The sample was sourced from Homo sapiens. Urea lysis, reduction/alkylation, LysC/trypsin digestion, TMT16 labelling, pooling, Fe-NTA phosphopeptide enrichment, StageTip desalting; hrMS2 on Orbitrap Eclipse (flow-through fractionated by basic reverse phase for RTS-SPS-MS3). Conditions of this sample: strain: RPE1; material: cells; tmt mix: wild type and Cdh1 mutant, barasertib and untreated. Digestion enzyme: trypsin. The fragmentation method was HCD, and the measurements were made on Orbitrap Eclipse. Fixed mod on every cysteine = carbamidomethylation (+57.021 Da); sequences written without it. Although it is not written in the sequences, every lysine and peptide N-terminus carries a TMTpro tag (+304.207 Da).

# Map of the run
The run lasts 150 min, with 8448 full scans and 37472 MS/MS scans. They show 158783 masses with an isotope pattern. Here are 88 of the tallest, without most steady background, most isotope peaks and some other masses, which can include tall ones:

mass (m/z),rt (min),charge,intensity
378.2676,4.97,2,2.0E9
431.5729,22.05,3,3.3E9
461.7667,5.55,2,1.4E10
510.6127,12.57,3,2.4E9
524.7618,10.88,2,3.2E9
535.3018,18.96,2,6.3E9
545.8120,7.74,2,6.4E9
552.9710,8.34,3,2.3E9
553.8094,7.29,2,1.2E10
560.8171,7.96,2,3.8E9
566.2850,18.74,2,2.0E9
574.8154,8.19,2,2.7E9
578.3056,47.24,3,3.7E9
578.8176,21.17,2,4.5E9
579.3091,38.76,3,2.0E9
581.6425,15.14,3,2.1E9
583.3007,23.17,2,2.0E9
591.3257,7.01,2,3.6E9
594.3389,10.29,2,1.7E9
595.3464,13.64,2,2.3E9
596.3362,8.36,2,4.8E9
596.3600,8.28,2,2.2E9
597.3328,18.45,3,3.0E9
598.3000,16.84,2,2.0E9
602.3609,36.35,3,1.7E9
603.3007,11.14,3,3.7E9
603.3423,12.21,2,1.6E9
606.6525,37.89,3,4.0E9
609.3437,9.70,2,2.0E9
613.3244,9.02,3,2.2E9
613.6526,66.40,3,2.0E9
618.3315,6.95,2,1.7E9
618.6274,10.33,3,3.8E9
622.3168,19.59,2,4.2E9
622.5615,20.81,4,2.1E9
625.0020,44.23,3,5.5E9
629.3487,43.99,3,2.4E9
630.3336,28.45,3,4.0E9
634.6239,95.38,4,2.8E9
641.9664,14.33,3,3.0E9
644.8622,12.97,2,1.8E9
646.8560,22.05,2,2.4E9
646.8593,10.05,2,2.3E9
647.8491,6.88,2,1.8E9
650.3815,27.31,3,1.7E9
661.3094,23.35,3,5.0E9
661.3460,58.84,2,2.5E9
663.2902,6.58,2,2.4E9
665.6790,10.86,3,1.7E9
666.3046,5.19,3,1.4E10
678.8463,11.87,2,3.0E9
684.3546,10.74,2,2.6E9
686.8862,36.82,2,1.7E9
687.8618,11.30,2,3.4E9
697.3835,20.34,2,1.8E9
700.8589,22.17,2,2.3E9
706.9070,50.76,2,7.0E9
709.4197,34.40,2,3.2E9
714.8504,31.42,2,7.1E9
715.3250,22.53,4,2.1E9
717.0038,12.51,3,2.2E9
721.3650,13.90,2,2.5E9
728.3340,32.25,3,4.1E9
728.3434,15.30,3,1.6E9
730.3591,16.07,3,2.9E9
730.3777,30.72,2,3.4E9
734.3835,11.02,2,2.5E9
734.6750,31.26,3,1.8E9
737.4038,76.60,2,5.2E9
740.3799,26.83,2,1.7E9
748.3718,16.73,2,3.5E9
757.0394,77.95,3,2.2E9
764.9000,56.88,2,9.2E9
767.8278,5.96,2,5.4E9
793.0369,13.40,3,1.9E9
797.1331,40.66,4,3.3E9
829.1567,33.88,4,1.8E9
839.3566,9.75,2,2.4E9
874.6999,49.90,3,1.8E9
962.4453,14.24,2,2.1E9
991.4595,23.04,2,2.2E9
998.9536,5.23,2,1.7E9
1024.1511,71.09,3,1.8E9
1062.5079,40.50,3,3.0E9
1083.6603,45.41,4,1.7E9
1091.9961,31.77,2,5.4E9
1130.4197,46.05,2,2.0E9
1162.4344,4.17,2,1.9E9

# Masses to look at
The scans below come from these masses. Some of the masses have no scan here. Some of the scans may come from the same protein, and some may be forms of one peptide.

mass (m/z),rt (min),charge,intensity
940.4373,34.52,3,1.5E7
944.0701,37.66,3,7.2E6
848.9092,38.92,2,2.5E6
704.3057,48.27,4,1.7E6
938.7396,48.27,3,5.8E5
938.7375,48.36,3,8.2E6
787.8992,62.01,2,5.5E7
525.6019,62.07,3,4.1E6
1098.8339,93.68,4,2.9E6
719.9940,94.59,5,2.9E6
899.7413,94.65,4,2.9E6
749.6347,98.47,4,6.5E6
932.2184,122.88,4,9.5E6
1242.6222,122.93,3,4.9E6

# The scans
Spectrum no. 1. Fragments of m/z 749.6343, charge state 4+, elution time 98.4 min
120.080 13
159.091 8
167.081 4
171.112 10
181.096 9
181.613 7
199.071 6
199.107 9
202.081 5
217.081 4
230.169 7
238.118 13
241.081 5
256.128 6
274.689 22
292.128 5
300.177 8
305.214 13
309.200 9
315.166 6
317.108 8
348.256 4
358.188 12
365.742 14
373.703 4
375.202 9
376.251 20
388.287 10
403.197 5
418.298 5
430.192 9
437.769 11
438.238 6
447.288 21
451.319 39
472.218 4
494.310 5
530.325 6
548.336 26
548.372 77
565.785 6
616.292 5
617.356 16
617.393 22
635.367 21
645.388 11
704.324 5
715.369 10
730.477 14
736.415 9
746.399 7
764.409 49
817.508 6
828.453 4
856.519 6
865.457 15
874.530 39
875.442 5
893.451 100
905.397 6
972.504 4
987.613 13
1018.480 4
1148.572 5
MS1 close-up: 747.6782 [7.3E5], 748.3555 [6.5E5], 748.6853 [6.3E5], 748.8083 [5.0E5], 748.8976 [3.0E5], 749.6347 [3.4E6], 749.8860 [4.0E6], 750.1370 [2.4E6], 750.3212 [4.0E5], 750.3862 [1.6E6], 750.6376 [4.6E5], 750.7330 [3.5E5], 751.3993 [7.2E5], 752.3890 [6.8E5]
Peptide matches:
1) AATSEEPTGFSVDSNLLGSLS[Phospho]PK - 0.99
Fragment matches:
120.080 13 immonium F
159.091 8 ?
167.081 4 ?
171.112 10 int. LG
181.096 9 int. PT-H2O
181.613 7 ?
199.071 6 int. SE-H2O
199.107 9 int. PT
202.081 5 int. SN
217.081 4 int. SE
230.169 7 ?
238.118 13 int. PTG-H2O
241.081 5 ?
256.128 6 int. PTG
274.689 22 y2++
292.128 5 int. GFS
300.177 8 ?
305.214 13 cleaved tag
309.200 9 y3-H3PO4++
315.166 6 int. SNL
317.108 8 int. DSN
348.256 4 a1+
358.188 12 y3++
365.742 14 y4-H3PO4++
373.703 4 ?
375.202 9 ?
376.251 20 b1+
388.287 10 ?
403.197 5 int. PTGF
418.298 5 ?
430.192 9 int. DSNL
437.769 11 y6-H3PO4++
438.238 6 ?
447.288 21 b2+
451.319 39 y1+
472.218 4 ?
494.310 5 y7-H3PO4++
530.325 6 b3-H2O+
548.336 26 b3+
548.372 77 y2+
565.785 6 ?
616.292 5 ?
617.356 16 b4-H2O+
617.393 22 y3-H3PO4+
635.367 21 b4+
645.388 11 ?
704.324 5 ?
715.369 10 y3+
730.477 14 y4-H3PO4+
736.415 9 a5+
746.399 7 b5-H2O+
764.409 49 b5+
817.508 6 y5-H3PO4+
828.453 4 y4+
856.519 6 ?
865.457 15 a6+
874.530 39 y6-H3PO4+
875.442 5 b6-H2O+
893.451 100 b6+
905.397 6 ?
972.504 4 y6+
987.613 13 y7-H3PO4+
1018.480 4 ?
1148.572 5 b9+

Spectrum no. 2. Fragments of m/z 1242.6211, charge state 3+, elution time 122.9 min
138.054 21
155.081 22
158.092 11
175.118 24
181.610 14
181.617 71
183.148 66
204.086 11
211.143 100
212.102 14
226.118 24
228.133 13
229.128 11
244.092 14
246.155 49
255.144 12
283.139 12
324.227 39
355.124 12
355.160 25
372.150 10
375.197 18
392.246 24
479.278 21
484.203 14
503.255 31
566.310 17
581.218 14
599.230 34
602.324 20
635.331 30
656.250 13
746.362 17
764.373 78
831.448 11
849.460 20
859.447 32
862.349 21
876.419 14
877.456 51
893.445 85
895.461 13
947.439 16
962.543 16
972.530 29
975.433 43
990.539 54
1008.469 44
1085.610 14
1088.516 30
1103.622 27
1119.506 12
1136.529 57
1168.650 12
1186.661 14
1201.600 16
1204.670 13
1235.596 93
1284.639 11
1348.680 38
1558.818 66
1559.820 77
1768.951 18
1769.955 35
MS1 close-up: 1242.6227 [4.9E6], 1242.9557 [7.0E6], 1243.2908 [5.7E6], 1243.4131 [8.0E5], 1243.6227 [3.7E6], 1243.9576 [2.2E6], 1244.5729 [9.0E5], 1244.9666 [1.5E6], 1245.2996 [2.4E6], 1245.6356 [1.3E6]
Peptide matches:
1) SSSS[Phospho]ELLLTGPGAEEDPLPLIVQDQYVQEAR - 0.90
2) SSS[Phospho]SELLLTGPGAEEDPLPLIVQDQYVQEAR - 0.05
Too few site-determining ions to place the modification firmly.
Fragment matches (best match):
138.054 21 ?
155.081 22 int. GP
158.092 11 y1-NH3+
175.118 24 y1+
181.610 14 ?
181.617 71 ?
183.148 66 int. PL-CO
204.086 11 ?
211.143 100 int. PL
212.102 14 int. GPG
226.118 24 int. PGA
228.133 13 int. VQ
229.128 11 y2-NH3+
244.092 14 int. QD
246.155 49 y2+
255.144 12 ?
283.139 12 int. GPGA
324.227 39 int. LPL
355.124 12 ?
355.160 25 int. PGAE
372.150 10 int. QDQ
375.197 18 y3+
392.246 24 b1+
479.278 21 b2+
484.203 14 int. PGAEE
503.255 31 y4+
566.310 17 b3+
581.218 14 ?
599.230 34 int. PGAEED
602.324 20 y5+
635.331 30 b4-H3PO4+
656.250 13 ?
746.362 17 ?
764.373 78 b5-H3PO4+
831.448 11 ?
849.460 20 ?
859.447 32 ?
862.349 21 b5+
876.419 14 y7-NH3+
877.456 51 b6-H3PO4+
893.445 85 y7+
895.461 13 ?
947.439 16 a6+
962.543 16 ?
972.530 29 ?
975.433 43 b6+
990.539 54 b7-H3PO4+
1008.469 44 y8+
1085.610 14 ?
1088.516 30 b7+
1103.622 27 b8-H3PO4+
1119.506 12 y9-NH3+
1136.529 57 y9+
1168.650 12 ?
1186.661 14 ?
1201.600 16 b8+
1204.670 13 b9-H3PO4+
1235.596 93 y10+
1284.639 11 b9-H2O+
1348.680 38 y11+
1558.818 66 y13+
1559.820 77 y13+ iso1
1768.951 18 y15+
1769.955 35 y15+ iso1

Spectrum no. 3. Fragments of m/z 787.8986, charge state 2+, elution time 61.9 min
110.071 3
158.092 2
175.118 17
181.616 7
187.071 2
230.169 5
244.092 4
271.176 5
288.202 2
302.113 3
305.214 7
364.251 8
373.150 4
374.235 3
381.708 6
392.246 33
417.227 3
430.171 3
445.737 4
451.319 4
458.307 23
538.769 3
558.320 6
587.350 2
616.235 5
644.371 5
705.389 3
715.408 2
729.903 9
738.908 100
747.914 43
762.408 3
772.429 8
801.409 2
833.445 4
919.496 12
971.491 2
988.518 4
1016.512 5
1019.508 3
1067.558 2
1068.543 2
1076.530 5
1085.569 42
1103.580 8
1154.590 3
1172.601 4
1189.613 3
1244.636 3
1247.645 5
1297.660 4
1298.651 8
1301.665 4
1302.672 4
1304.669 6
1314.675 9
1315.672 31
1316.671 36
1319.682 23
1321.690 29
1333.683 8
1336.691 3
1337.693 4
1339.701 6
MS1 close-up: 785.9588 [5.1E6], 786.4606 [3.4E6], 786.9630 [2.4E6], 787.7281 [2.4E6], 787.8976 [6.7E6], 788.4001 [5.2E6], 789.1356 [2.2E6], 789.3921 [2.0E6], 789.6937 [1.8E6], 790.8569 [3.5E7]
Peptide matches:
1) SPS[Phospho]FGAGEGLLR - 0.95
Fragment matches:
110.071 3 ?
158.092 2 y1-NH3+
175.118 17 y1+
181.616 7 ?
187.071 2 int. GE
230.169 5 ?
244.092 4 int. GEG
271.176 5 y2-NH3+
288.202 2 y2+
302.113 3 ?
305.214 7 cleaved tag
364.251 8 a1+
373.150 4 ?
374.235 3 ?
381.708 6 ?
392.246 33 b1+
417.227 3 ?
430.171 3 ?
445.737 4 ?
451.319 4 ?
458.307 23 y4+
538.769 3 ?
558.320 6 b3-H3PO4+
587.350 2 y5+
616.235 5 ?
644.371 5 y6+
705.389 3 b4-H3PO4+
715.408 2 y7+
729.903 9 ?
738.908 100 p-H3PO4++
747.914 43 ?
762.408 3 b5-H3PO4+
772.429 8 y8+
801.409 2 ?
833.445 4 b6-H3PO4+
919.496 12 y9+
971.491 2 ?
988.518 4 y10-H3PO4+
1016.512 5 ?
1019.508 3 b8-H3PO4+
1067.558 2 ?
1068.543 2 ?
1076.530 5 b9-H3PO4+
1085.569 42 y11-H3PO4+
1103.580 8 ?
1154.590 3 ?
1172.601 4 ?
1189.613 3 b10-H3PO4+
1244.636 3 ?
1247.645 5 ?
1297.660 4 ?
1298.651 8 ?
1301.665 4 ?
1302.672 4 ?
1304.669 6 ?
1314.675 9 ?
1315.672 31 ?
1316.671 36 ?
1319.682 23 ?
1321.690 29 ?
1333.683 8 ?
1336.691 3 ?
1337.693 4 ?
1339.701 6 ?

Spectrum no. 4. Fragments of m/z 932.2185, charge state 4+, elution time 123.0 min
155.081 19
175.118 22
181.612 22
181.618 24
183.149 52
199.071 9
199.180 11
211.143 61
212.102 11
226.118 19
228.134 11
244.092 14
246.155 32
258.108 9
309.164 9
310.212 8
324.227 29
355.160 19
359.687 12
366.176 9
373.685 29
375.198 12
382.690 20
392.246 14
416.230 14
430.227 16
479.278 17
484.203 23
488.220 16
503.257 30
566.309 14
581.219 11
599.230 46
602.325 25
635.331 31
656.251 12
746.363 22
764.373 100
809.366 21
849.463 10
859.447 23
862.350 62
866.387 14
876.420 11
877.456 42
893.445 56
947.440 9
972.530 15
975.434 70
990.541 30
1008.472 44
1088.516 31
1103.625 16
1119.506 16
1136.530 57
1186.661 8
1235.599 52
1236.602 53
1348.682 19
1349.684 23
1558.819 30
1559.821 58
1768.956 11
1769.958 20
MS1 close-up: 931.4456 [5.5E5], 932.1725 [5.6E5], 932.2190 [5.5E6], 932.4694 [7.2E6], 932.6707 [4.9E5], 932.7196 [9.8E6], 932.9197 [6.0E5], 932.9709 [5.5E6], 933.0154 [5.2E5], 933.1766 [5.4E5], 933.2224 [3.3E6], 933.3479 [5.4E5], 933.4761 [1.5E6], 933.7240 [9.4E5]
Same neutral mass as scan 2, at another charge and at about the same time. Shared peaks include scan 2's y5+, y7+, y8+, y9+, y10+, y11+, y13+ and y15+.
Peptide matches:
1) SSSS[Phospho]ELLLTGPGAEEDPLPLIVQDQYVQEAR - 0.85
2) SSS[Phospho]SELLLTGPGAEEDPLPLIVQDQYVQEAR - 0.10
Too few site-determining ions to place the modification firmly.
Fragment matches (best match):
155.081 19 int. GP
175.118 22 y1+
181.612 22 ?
181.618 24 ?
183.149 52 int. PL-CO
199.071 9 ?
199.180 11 ?
211.143 61 int. PL
212.102 11 int. GPG
226.118 19 int. PGA
228.134 11 int. VQ
244.092 14 int. QD
246.155 32 y2+
258.108 9 int. QE
309.164 9 ?
310.212 8 ?
324.227 29 int. LPL
355.160 19 int. PGAE
359.687 12 ?
366.176 9 ?
373.685 29 ?
375.198 12 y3+
382.690 20 ?
392.246 14 b1+
416.230 14 ?
430.227 16 ?
479.278 17 b2+
484.203 23 int. PGAEE
488.220 16 ?
503.257 30 y4+
566.309 14 b3+
581.219 11 ?
599.230 46 int. PGAEED
602.325 25 y5+
635.331 31 b4-H3PO4+
656.251 12 ?
746.363 22 ?
764.373 100 b5-H3PO4+
809.366 21 ?
849.463 10 ?
859.447 23 ?
862.350 62 b5+
866.387 14 ?
876.420 11 y7-NH3+
877.456 42 b6-H3PO4+
893.445 56 y7+
947.440 9 a6+
972.530 15 ?
975.434 70 b6+
990.541 30 b7-H3PO4+
1008.472 44 y8+
1088.516 31 b7+
1103.625 16 b8-H3PO4+
1119.506 16 y9-NH3+
1136.530 57 y9+
1186.661 8 ?
1235.599 52 y10+
1236.602 53 y10+ iso1
1348.682 19 y11+
1349.684 23 y11+ iso1
1558.819 30 y13+
1559.821 58 ?
1768.956 11 y15+
1769.958 20 y15+ iso1

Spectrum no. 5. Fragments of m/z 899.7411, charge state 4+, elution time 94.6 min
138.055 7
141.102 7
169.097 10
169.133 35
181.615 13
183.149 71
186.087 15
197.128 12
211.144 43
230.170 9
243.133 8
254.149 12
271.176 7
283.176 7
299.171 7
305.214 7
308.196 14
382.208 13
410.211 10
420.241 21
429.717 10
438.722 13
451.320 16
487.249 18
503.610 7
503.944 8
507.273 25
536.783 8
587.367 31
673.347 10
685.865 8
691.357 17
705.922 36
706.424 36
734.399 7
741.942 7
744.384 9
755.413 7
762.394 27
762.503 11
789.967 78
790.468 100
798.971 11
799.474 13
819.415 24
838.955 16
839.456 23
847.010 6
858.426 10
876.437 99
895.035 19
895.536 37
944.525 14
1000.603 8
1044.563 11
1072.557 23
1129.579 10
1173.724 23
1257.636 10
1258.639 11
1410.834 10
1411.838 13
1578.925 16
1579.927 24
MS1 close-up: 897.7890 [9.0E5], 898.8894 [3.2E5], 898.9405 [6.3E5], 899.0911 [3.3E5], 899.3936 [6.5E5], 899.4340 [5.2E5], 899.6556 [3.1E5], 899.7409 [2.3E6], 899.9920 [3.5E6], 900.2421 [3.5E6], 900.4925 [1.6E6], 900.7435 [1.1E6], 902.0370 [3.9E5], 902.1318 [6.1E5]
Peptide matches:
1) DSPSAGGPVGQLEPIPIPAPAS[Phospho]PGTRPTLK - 0.99
Fragment matches:
138.055 7 ?
141.102 7 int. PA-CO
169.097 10 int. PA
169.133 35 int. PV-CO
181.615 13 ?
183.149 71 int. PI-CO
186.087 15 int. GQ
197.128 12 int. PV
211.144 43 int. PI
230.170 9 ?
243.133 8 int. LE
254.149 12 int. GPV
271.176 7 ?
283.176 7 ?
299.171 7 int. GQL
305.214 7 cleaved tag
308.196 14 int. PIP
382.208 13 int. PVGQ
410.211 10 ?
420.241 21 b1+
429.717 10 ?
438.722 13 ?
451.320 16 y1+
487.249 18 ?
503.610 7 y11+++
503.944 8 y11+++ iso1
507.273 25 b2+
536.783 8 ?
587.367 31 y8++
673.347 10 b4-H2O+
685.865 8 ?
691.357 17 b4+
705.922 36 y11-H3PO4++
706.424 36 y11-H3PO4++ iso1
734.399 7 a5+
741.942 7 ?
744.384 9 b5-H2O+
755.413 7 ?
762.394 27 b5+
762.503 11 y4+
789.967 78 y13-H3PO4++
790.468 100 y13-H3PO4++ iso1
798.971 11 ?
799.474 13 ?
819.415 24 b6+
838.955 16 y13++
839.456 23 y13++ iso1
847.010 6 ?
858.426 10 b7-H2O+
876.437 99 b7+
895.035 19 y15-H3PO4++
895.536 37 y15-H3PO4++ iso1
944.525 14 ?
1000.603 8 ?
1044.563 11 a9+
1072.557 23 b9+
1129.579 10 b10+
1173.724 23 y8+
1257.636 10 b11+
1258.639 11 b11+ iso1
1410.834 10 y11-H3PO4+
1411.838 13 y11-H3PO4+ iso1
1578.925 16 y13-H3PO4+
1579.927 24 y13-H3PO4+ iso1

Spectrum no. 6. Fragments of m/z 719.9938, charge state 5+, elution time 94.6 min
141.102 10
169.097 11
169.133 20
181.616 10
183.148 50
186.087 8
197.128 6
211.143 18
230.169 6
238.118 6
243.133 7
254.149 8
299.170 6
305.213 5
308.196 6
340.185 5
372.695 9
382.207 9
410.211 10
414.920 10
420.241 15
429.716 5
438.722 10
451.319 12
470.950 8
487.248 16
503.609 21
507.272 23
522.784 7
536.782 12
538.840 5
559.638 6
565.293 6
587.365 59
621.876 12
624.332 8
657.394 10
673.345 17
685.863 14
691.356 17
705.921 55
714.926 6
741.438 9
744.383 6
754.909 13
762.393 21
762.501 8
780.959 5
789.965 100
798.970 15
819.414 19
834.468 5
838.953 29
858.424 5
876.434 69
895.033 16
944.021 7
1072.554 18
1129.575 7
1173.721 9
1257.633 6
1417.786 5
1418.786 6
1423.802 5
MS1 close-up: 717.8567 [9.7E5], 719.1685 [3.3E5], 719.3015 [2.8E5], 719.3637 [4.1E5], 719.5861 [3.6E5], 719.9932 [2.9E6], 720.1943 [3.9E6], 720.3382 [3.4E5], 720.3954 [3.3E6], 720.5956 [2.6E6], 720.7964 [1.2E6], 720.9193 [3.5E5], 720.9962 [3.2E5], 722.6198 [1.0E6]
Same neutral mass as scan 5, in a different charge state and at about the same time. Recurring here: scan 5's b10+, b11+, y1+, y4+, y8+, y8++, y11+++ and y13++.
Peptide matches:
1) DSPSAGGPVGQLEPIPIPAPAS[Phospho]PGTRPTLK - 0.99
Fragment matches:
141.102 10 int. PA-CO
169.097 11 int. PA
169.133 20 int. PV-CO
181.616 10 ?
183.148 50 int. PI-CO
186.087 8 int. GQ
197.128 6 int. PV
211.143 18 int. PI
230.169 6 ?
238.118 6 ?
243.133 7 int. LE
254.149 8 int. GPV
299.170 6 int. GQL
305.213 5 cleaved tag
308.196 6 int. PIP
340.185 5 int. LEP
372.695 9 ?
382.207 9 int. PVGQ
410.211 10 ?
414.920 10 ?
420.241 15 b1+
429.716 5 ?
438.722 10 ?
451.319 12 y1+
470.950 8 ?
487.248 16 ?
503.609 21 y11+++
507.272 23 b2+
522.784 7 ?
536.782 12 ?
538.840 5 y7++
559.638 6 y13+++
565.293 6 ?
587.365 59 y8++
621.876 12 y9-H3PO4++
624.332 8 int. PVGQLE
657.394 10 y10-H3PO4++
673.345 17 b4-H2O+
685.863 14 ?
691.356 17 b4+
705.921 55 y11-H3PO4++
714.926 6 ?
741.438 9 y12-H3PO4++
744.383 6 b5-H2O+
754.909 13 y11++
762.393 21 b5+
762.501 8 y4+
780.959 5 ?
789.965 100 y13-H3PO4++
798.970 15 ?
819.414 19 b6+
834.468 5 ?
838.953 29 y13++
858.424 5 b7-H2O+
876.434 69 b7+
895.033 16 y15-H3PO4++
944.021 7 y15++
1072.554 18 b9+
1129.575 7 b10+
1173.721 9 y8+
1257.633 6 b11+
1417.786 5 y25++
1418.786 6 ?
1423.802 5 ?

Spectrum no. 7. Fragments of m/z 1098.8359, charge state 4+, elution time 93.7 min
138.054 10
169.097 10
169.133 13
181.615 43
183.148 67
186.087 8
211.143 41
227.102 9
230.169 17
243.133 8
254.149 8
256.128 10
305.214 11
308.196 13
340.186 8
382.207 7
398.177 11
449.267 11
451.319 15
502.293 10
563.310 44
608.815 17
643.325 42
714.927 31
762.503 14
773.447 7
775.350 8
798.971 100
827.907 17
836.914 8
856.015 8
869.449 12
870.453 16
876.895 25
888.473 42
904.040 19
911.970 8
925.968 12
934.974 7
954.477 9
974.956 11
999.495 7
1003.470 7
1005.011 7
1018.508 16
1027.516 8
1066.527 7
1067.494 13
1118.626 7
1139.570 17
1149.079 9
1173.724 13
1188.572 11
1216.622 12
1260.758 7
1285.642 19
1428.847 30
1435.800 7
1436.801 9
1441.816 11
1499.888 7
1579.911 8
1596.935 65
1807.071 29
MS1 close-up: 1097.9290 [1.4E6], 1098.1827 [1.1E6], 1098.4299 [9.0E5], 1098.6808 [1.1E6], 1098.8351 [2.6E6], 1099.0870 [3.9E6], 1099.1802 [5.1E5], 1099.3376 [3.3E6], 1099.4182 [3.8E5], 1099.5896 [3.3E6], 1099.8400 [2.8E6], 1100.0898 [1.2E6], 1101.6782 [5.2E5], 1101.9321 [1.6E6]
Compared with scan 5, the neutral mass is about 796.38 Da heavier. The peaks in common include that scan's y1+, y4+ and y8+. Moved by the same mass: scan 5's b1+ to 1216.622 (b9+ here).
Peptide matches:
1) GSNPLDGRDS[Phospho]PSAGGPVGQLEPIPIPAPASPGTRPTLK - 0.98
Fragment matches:
138.054 10 ?
169.097 10 int. PA
169.133 13 ?
181.615 43 ?
183.148 67 int. PL-CO
186.087 8 int. GQ
211.143 41 int. PL
227.102 9 int. EP
230.169 17 ?
243.133 8 int. LE
254.149 8 int. GPV
256.128 10 int. PSA
305.214 11 cleaved tag
308.196 13 int. PIP
340.186 8 int. LEP
382.207 7 int. PVGQ
398.177 11 ?
449.267 11 b2+
451.319 15 y1+
502.293 10 ?
563.310 44 b3+
608.815 17 b9++
643.325 42 ?
714.927 31 y11++
762.503 14 y4+
773.447 7 b5+
775.350 8 b12-H2O++
798.971 100 y13++
827.907 17 b15-H3PO4++
836.914 8 ?
856.015 8 ?
869.449 12 ?
870.453 16 ?
876.895 25 b15++
888.473 42 b6+
904.040 19 y15++
911.970 8 ?
925.968 12 b17-H3PO4++
934.974 7 ?
954.477 9 b18-H3PO4++
974.956 11 b17++
999.495 7 ?
1003.470 7 b18++
1005.011 7 ?
1018.508 16 b19-H3PO4++
1027.516 8 ?
1066.527 7 ?
1067.494 13 b19++
1118.626 7 ?
1139.570 17 b21-H3PO4++
1149.079 9 ?
1173.724 13 y8+
1188.572 11 ?
1216.622 12 b9+
1260.758 7 y9+
1285.642 19 b10-H3PO4+
1428.847 30 y11+
1435.800 7 ?
1436.801 9 ?
1441.816 11 ?
1499.888 7 y12+
1579.911 8 y13-NH3+
1596.935 65 y13+
1807.071 29 y15+

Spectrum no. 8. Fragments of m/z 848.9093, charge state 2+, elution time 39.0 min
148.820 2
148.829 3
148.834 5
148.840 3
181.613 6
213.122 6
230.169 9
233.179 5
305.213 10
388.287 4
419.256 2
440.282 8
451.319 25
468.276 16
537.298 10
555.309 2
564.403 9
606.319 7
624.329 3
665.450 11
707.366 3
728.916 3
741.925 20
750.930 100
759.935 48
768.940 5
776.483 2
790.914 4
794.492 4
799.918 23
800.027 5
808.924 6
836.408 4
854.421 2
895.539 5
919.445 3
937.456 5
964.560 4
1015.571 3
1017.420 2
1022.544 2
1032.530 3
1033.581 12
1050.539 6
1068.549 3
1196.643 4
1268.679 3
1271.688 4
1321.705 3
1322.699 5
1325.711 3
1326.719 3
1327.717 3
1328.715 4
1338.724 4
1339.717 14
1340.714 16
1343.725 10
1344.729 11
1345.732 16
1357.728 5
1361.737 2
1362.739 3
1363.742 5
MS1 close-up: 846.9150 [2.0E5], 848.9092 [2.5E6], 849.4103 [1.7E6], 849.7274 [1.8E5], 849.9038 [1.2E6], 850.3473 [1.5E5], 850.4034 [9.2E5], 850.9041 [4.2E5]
Peptide matches:
1) YS[Phospho]S[Phospho]TETLK - 0.40
2) YS[Phospho]ST[Phospho]ETLK - 0.35
3) YSS[Phospho]T[Phospho]ETLK - 0.20
Too few site-determining ions to place the modification firmly.
Fragment matches (best match):
148.820 2 ?
148.829 3 ?
148.834 5 ?
148.840 3 ?
181.613 6 ?
213.122 6 ?
230.169 9 ?
233.179 5 ?
305.213 10 cleaved tag
388.287 4 ?
419.256 2 ?
440.282 8 a1+
451.319 25 y1+
468.276 16 b1+
537.298 10 b2-H3PO4+
555.309 2 ?
564.403 9 y2+
606.319 7 ?
624.329 3 ?
665.450 11 y3+
707.366 3 ?
728.916 3 ?
741.925 20 ?
750.930 100 ?
759.935 48 ?
768.940 5 ?
776.483 2 y4-H2O+
790.914 4 ?
794.492 4 y4+
799.918 23 p-H3PO4++
800.027 5 ?
808.924 6 ?
836.408 4 ?
854.421 2 ?
895.539 5 y5+
919.445 3 ?
937.456 5 ?
964.560 4 y6-H3PO4+
1015.571 3 ?
1017.420 2 ?
1022.544 2 ?
1032.530 3 ?
1033.581 12 ?
1050.539 6 ?
1068.549 3 ?
1196.643 4 ?
1268.679 3 ?
1271.688 4 ?
1321.705 3 ?
1322.699 5 ?
1325.711 3 ?
1326.719 3 ?
1327.717 3 ?
1328.715 4 ?
1338.724 4 ?
1339.717 14 ?
1340.714 16 ?
1343.725 10 ?
1344.729 11 ?
1345.732 16 ?
1357.728 5 ?
1361.737 2 ?
1362.739 3 ?
1363.742 5 ?

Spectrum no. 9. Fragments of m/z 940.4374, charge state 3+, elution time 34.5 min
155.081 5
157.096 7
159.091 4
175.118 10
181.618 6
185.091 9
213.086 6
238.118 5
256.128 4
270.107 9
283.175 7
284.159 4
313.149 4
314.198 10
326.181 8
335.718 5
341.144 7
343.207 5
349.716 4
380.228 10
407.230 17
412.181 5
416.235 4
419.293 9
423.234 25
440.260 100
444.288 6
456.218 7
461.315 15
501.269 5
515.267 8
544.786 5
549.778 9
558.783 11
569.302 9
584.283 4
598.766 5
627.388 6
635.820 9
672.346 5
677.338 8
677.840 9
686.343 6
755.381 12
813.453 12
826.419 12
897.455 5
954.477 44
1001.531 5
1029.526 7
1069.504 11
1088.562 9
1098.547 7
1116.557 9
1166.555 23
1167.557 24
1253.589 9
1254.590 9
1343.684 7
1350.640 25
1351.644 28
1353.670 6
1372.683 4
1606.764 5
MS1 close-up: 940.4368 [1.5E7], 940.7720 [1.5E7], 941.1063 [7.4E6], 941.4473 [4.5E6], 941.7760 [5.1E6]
Peptide matches:
1) RPS[Phospho]ADSESPGTPSPDGAAWEPPAR - 0.99
Fragment matches:
155.081 5 int. PG
157.096 7 int. SP-CO
159.091 4 immonium W
175.118 10 y1+
181.618 6 ?
185.091 9 int. SP
213.086 6 int. PD
238.118 5 int. PGT-H2O
256.128 4 int. PGT
270.107 9 int. PDG
283.175 7 ?
284.159 4 ?
313.149 4 ?
314.198 10 b3-H3PO4++
326.181 8 y3-NH3+
335.718 5 ?
341.144 7 int. PDGA
343.207 5 y3+
349.716 4 b4-H3PO4++
380.228 10 ?
407.230 17 b5-H3PO4++
412.181 5 int. PDGAA
416.235 4 ?
419.293 9 ?
423.234 25 y4-NH3+
440.260 100 y4+
444.288 6 ?
456.218 7 b5++
461.315 15 b1+
501.269 5 ?
515.267 8 b7-H3PO4++
544.786 5 ?
549.778 9 ?
558.783 11 b8-H3PO4++
569.302 9 y5+
584.283 4 ?
598.766 5 b8-H2O++
627.388 6 b3-H3PO4+
635.820 9 b10-H3PO4++
672.346 5 ?
677.338 8 ?
677.840 9 ?
686.343 6 b11-H3PO4++
755.381 12 y6+
813.453 12 b5-H3PO4+
826.419 12 y7+
897.455 5 y8+
954.477 44 y9+
1001.531 5 ?
1029.526 7 b7-H3PO4+
1069.504 11 y10+
1088.562 9 ?
1098.547 7 ?
1116.557 9 b8-H3PO4+
1166.555 23 y11+
1167.557 24 y11+ iso1
1253.589 9 y12+
1254.590 9 y12+ iso1
1343.684 7 ?
1350.640 25 y13+
1351.644 28 y13+ iso1
1353.670 6 ?
1372.683 4 ?
1606.764 5 ?

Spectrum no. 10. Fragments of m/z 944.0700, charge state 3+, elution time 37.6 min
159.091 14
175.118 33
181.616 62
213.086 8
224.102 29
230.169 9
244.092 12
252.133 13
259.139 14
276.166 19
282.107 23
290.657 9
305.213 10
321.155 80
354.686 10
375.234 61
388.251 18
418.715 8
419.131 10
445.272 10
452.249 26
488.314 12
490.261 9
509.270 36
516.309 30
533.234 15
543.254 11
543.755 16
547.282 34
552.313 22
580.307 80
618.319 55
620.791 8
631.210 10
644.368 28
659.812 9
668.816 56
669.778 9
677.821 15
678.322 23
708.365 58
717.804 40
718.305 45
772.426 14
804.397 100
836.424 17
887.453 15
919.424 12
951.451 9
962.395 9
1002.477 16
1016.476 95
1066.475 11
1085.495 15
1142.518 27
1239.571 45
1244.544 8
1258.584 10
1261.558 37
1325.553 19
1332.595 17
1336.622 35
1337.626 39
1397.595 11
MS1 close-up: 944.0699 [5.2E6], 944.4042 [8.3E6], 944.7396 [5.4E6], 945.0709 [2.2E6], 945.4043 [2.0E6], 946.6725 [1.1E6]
Peptide matches:
1) M[Oxidation]GAQQDDGSDAPPGS[Phospho]PDWAGDVTR - 0.99
Fragment matches:
159.091 14 immonium W
175.118 33 y1+
181.616 62 ?
213.086 8 int. PD
224.102 29 ?
230.169 9 ?
244.092 12 int. QD
252.133 13 int. PPG
259.139 14 y2-NH3+
276.166 19 y2+
282.107 23 ?
290.657 9 ?
305.213 10 cleaved tag
321.155 80 ?
354.686 10 ?
375.234 61 y3+
388.251 18 ?
418.715 8 ?
419.131 10 int. PPGS[Phospho]
445.272 10 b2-CH4SO+
452.249 26 b1+
488.314 12 ?
490.261 9 y4+
509.270 36 b2+
516.309 30 b3-CH4SO+
533.234 15 ?
543.254 11 y10-H3PO4++
543.755 16 ?
547.282 34 y5+
552.313 22 a3+
580.307 80 b3+
618.319 55 y6+
620.791 8 ?
631.210 10 int. PPGS[Phospho]PD
644.368 28 b4-CH4SO+
659.812 9 ?
668.816 56 y13-H3PO4++
669.778 9 ?
677.821 15 ?
678.322 23 ?
708.365 58 b4+
717.804 40 y13++
718.305 45 y13++ iso1
772.426 14 b5-CH4SO+
804.397 100 y7+
836.424 17 b5+
887.453 15 b6-CH4SO+
919.424 12 y8+
951.451 9 b6+
962.395 9 ?
1002.477 16 b7-CH4SO+
1016.476 95 y9+
1066.475 11 b7+
1085.495 15 y10-H3PO4+
1142.518 27 y11-H3PO4+
1239.571 45 y12-H3PO4+
1244.544 8 ?
1258.584 10 ?
1261.558 37 b10-CH4SO+
1325.553 19 b10+
1332.595 17 b11-CH4SO+
1336.622 35 y13-H3PO4+
1337.626 39 y13-H3PO4+ iso1
1397.595 11 ?

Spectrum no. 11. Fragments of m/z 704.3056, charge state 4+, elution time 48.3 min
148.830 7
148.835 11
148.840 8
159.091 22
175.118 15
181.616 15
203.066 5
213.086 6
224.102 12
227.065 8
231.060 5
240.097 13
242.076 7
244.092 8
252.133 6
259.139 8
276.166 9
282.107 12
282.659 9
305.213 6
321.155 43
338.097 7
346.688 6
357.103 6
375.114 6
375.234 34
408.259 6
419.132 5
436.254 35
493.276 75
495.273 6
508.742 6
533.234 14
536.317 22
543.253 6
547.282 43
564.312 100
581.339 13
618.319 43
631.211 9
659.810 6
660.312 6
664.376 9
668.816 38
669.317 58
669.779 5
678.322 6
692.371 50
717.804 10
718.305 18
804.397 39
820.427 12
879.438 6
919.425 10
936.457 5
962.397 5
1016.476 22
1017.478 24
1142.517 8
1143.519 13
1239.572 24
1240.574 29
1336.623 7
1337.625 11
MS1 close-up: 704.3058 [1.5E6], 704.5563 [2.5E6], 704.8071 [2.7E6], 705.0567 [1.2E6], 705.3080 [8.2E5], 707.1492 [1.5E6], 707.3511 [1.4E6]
Relative to scan 10, this peptide measures about 15.99 Da lighter. Shared peaks include that scan's y2+, y3+, y5+, y6+, y7+, y8+, y9+ and y13++. Moved by the same mass: scan 10's b1+ to 436.254, b2+ to 493.276, b3+ to 564.312, b4+ to 692.371, b5+ to 820.427.
Peptide matches:
1) MGAQQDDGSDAPPGS[Phospho]PDWAGDVTR - 0.99
Fragment matches:
148.830 7 ?
148.835 11 ?
148.840 8 ?
159.091 22 immonium W
175.118 15 y1+
181.616 15 ?
203.066 5 int. SD
213.086 6 int. PD
224.102 12 ?
227.065 8 ?
231.060 5 int. DD
240.097 13 ?
242.076 7 ?
244.092 8 int. QD
252.133 6 int. PPG
259.139 8 y2-NH3+
276.166 9 y2+
282.107 12 ?
282.659 9 ?
305.213 6 cleaved tag
321.155 43 ?
338.097 7 ?
346.688 6 ?
357.103 6 ?
375.114 6 int. DDGS
375.234 34 y3+
408.259 6 a1+
419.132 5 int. PPGS[Phospho]
436.254 35 b1+
493.276 75 b2+
495.273 6 ?
508.742 6 y9++
533.234 14 ?
536.317 22 a3+
543.253 6 y10-H3PO4++
547.282 43 y5+
564.312 100 b3+
581.339 13 ?
618.319 43 y6+
631.211 9 int. PPGS[Phospho]PD
659.810 6 ?
660.312 6 ?
664.376 9 a4+
668.816 38 y13-H3PO4++
669.317 58 y13-H3PO4++ iso1
669.779 5 ?
678.322 6 ?
692.371 50 b4+
717.804 10 y13++
718.305 18 ?
804.397 39 y7+
820.427 12 b5+
879.438 6 ?
919.425 10 y8+
936.457 5 ?
962.397 5 ?
1016.476 22 y9+
1017.478 24 y9+ iso1
1142.517 8 y11-H3PO4+
1143.519 13 ?
1239.572 24 y12-H3PO4+
1240.574 29 y12-H3PO4+ iso1
1336.623 7 y13-H3PO4+
1337.625 11 ?

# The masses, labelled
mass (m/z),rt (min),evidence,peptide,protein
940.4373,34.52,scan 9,RPS[Phospho]ADSESPGTPSPDGAAWEPPAR,ARHGEF17
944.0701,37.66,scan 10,M[Oxidation]GAQQDDGSDAPPGS[Phospho]PDWAGDVTR,ARHGEF17
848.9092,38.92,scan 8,YS[Phospho]S[Phospho]TETLK (site uncertain),ARHGEF17
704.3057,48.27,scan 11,MGAQQDDGSDAPPGS[Phospho]PDWAGDVTR,ARHGEF17
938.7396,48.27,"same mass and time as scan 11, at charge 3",MGAQQDDGSDAPPGS[Phospho]PDWAGDVTR,ARHGEF17
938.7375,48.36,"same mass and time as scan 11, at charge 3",MGAQQDDGSDAPPGS[Phospho]PDWAGDVTR,ARHGEF17
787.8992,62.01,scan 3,SPS[Phospho]FGAGEGLLR,ARHGEF17
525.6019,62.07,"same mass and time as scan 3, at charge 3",SPS[Phospho]FGAGEGLLR,ARHGEF17
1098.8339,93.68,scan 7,GSNPLDGRDS[Phospho]PSAGGPVGQLEPIPIPAPASPGTRPTLK,ARHGEF17
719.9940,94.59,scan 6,DSPSAGGPVGQLEPIPIPAPAS[Phospho]PGTRPTLK,ARHGEF17
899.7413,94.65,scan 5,DSPSAGGPVGQLEPIPIPAPAS[Phospho]PGTRPTLK,ARHGEF17
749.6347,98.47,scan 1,AATSEEPTGFSVDSNLLGSLS[Phospho]PK,ARHGEF17
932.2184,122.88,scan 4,SSSS[Phospho]ELLLTGPGAEEDPLPLIVQDQYVQEAR (site uncertain),ARHGEF17
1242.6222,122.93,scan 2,SSSS[Phospho]ELLLTGPGAEEDPLPLIVQDQYVQEAR (site uncertain),ARHGEF17

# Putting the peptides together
- Scans 1, 2, 3, 4, 5, 6, 7, 8, 9, 10 and 11: 8 peptides of Rho guanine nucleotide exchange factor 17 (ARHGEF17, Q96PE2). These scans cover residues 140-163, 393-400, 418-429, 498-535, 566-596, 605-628 and 744-766 of its 2063 residues.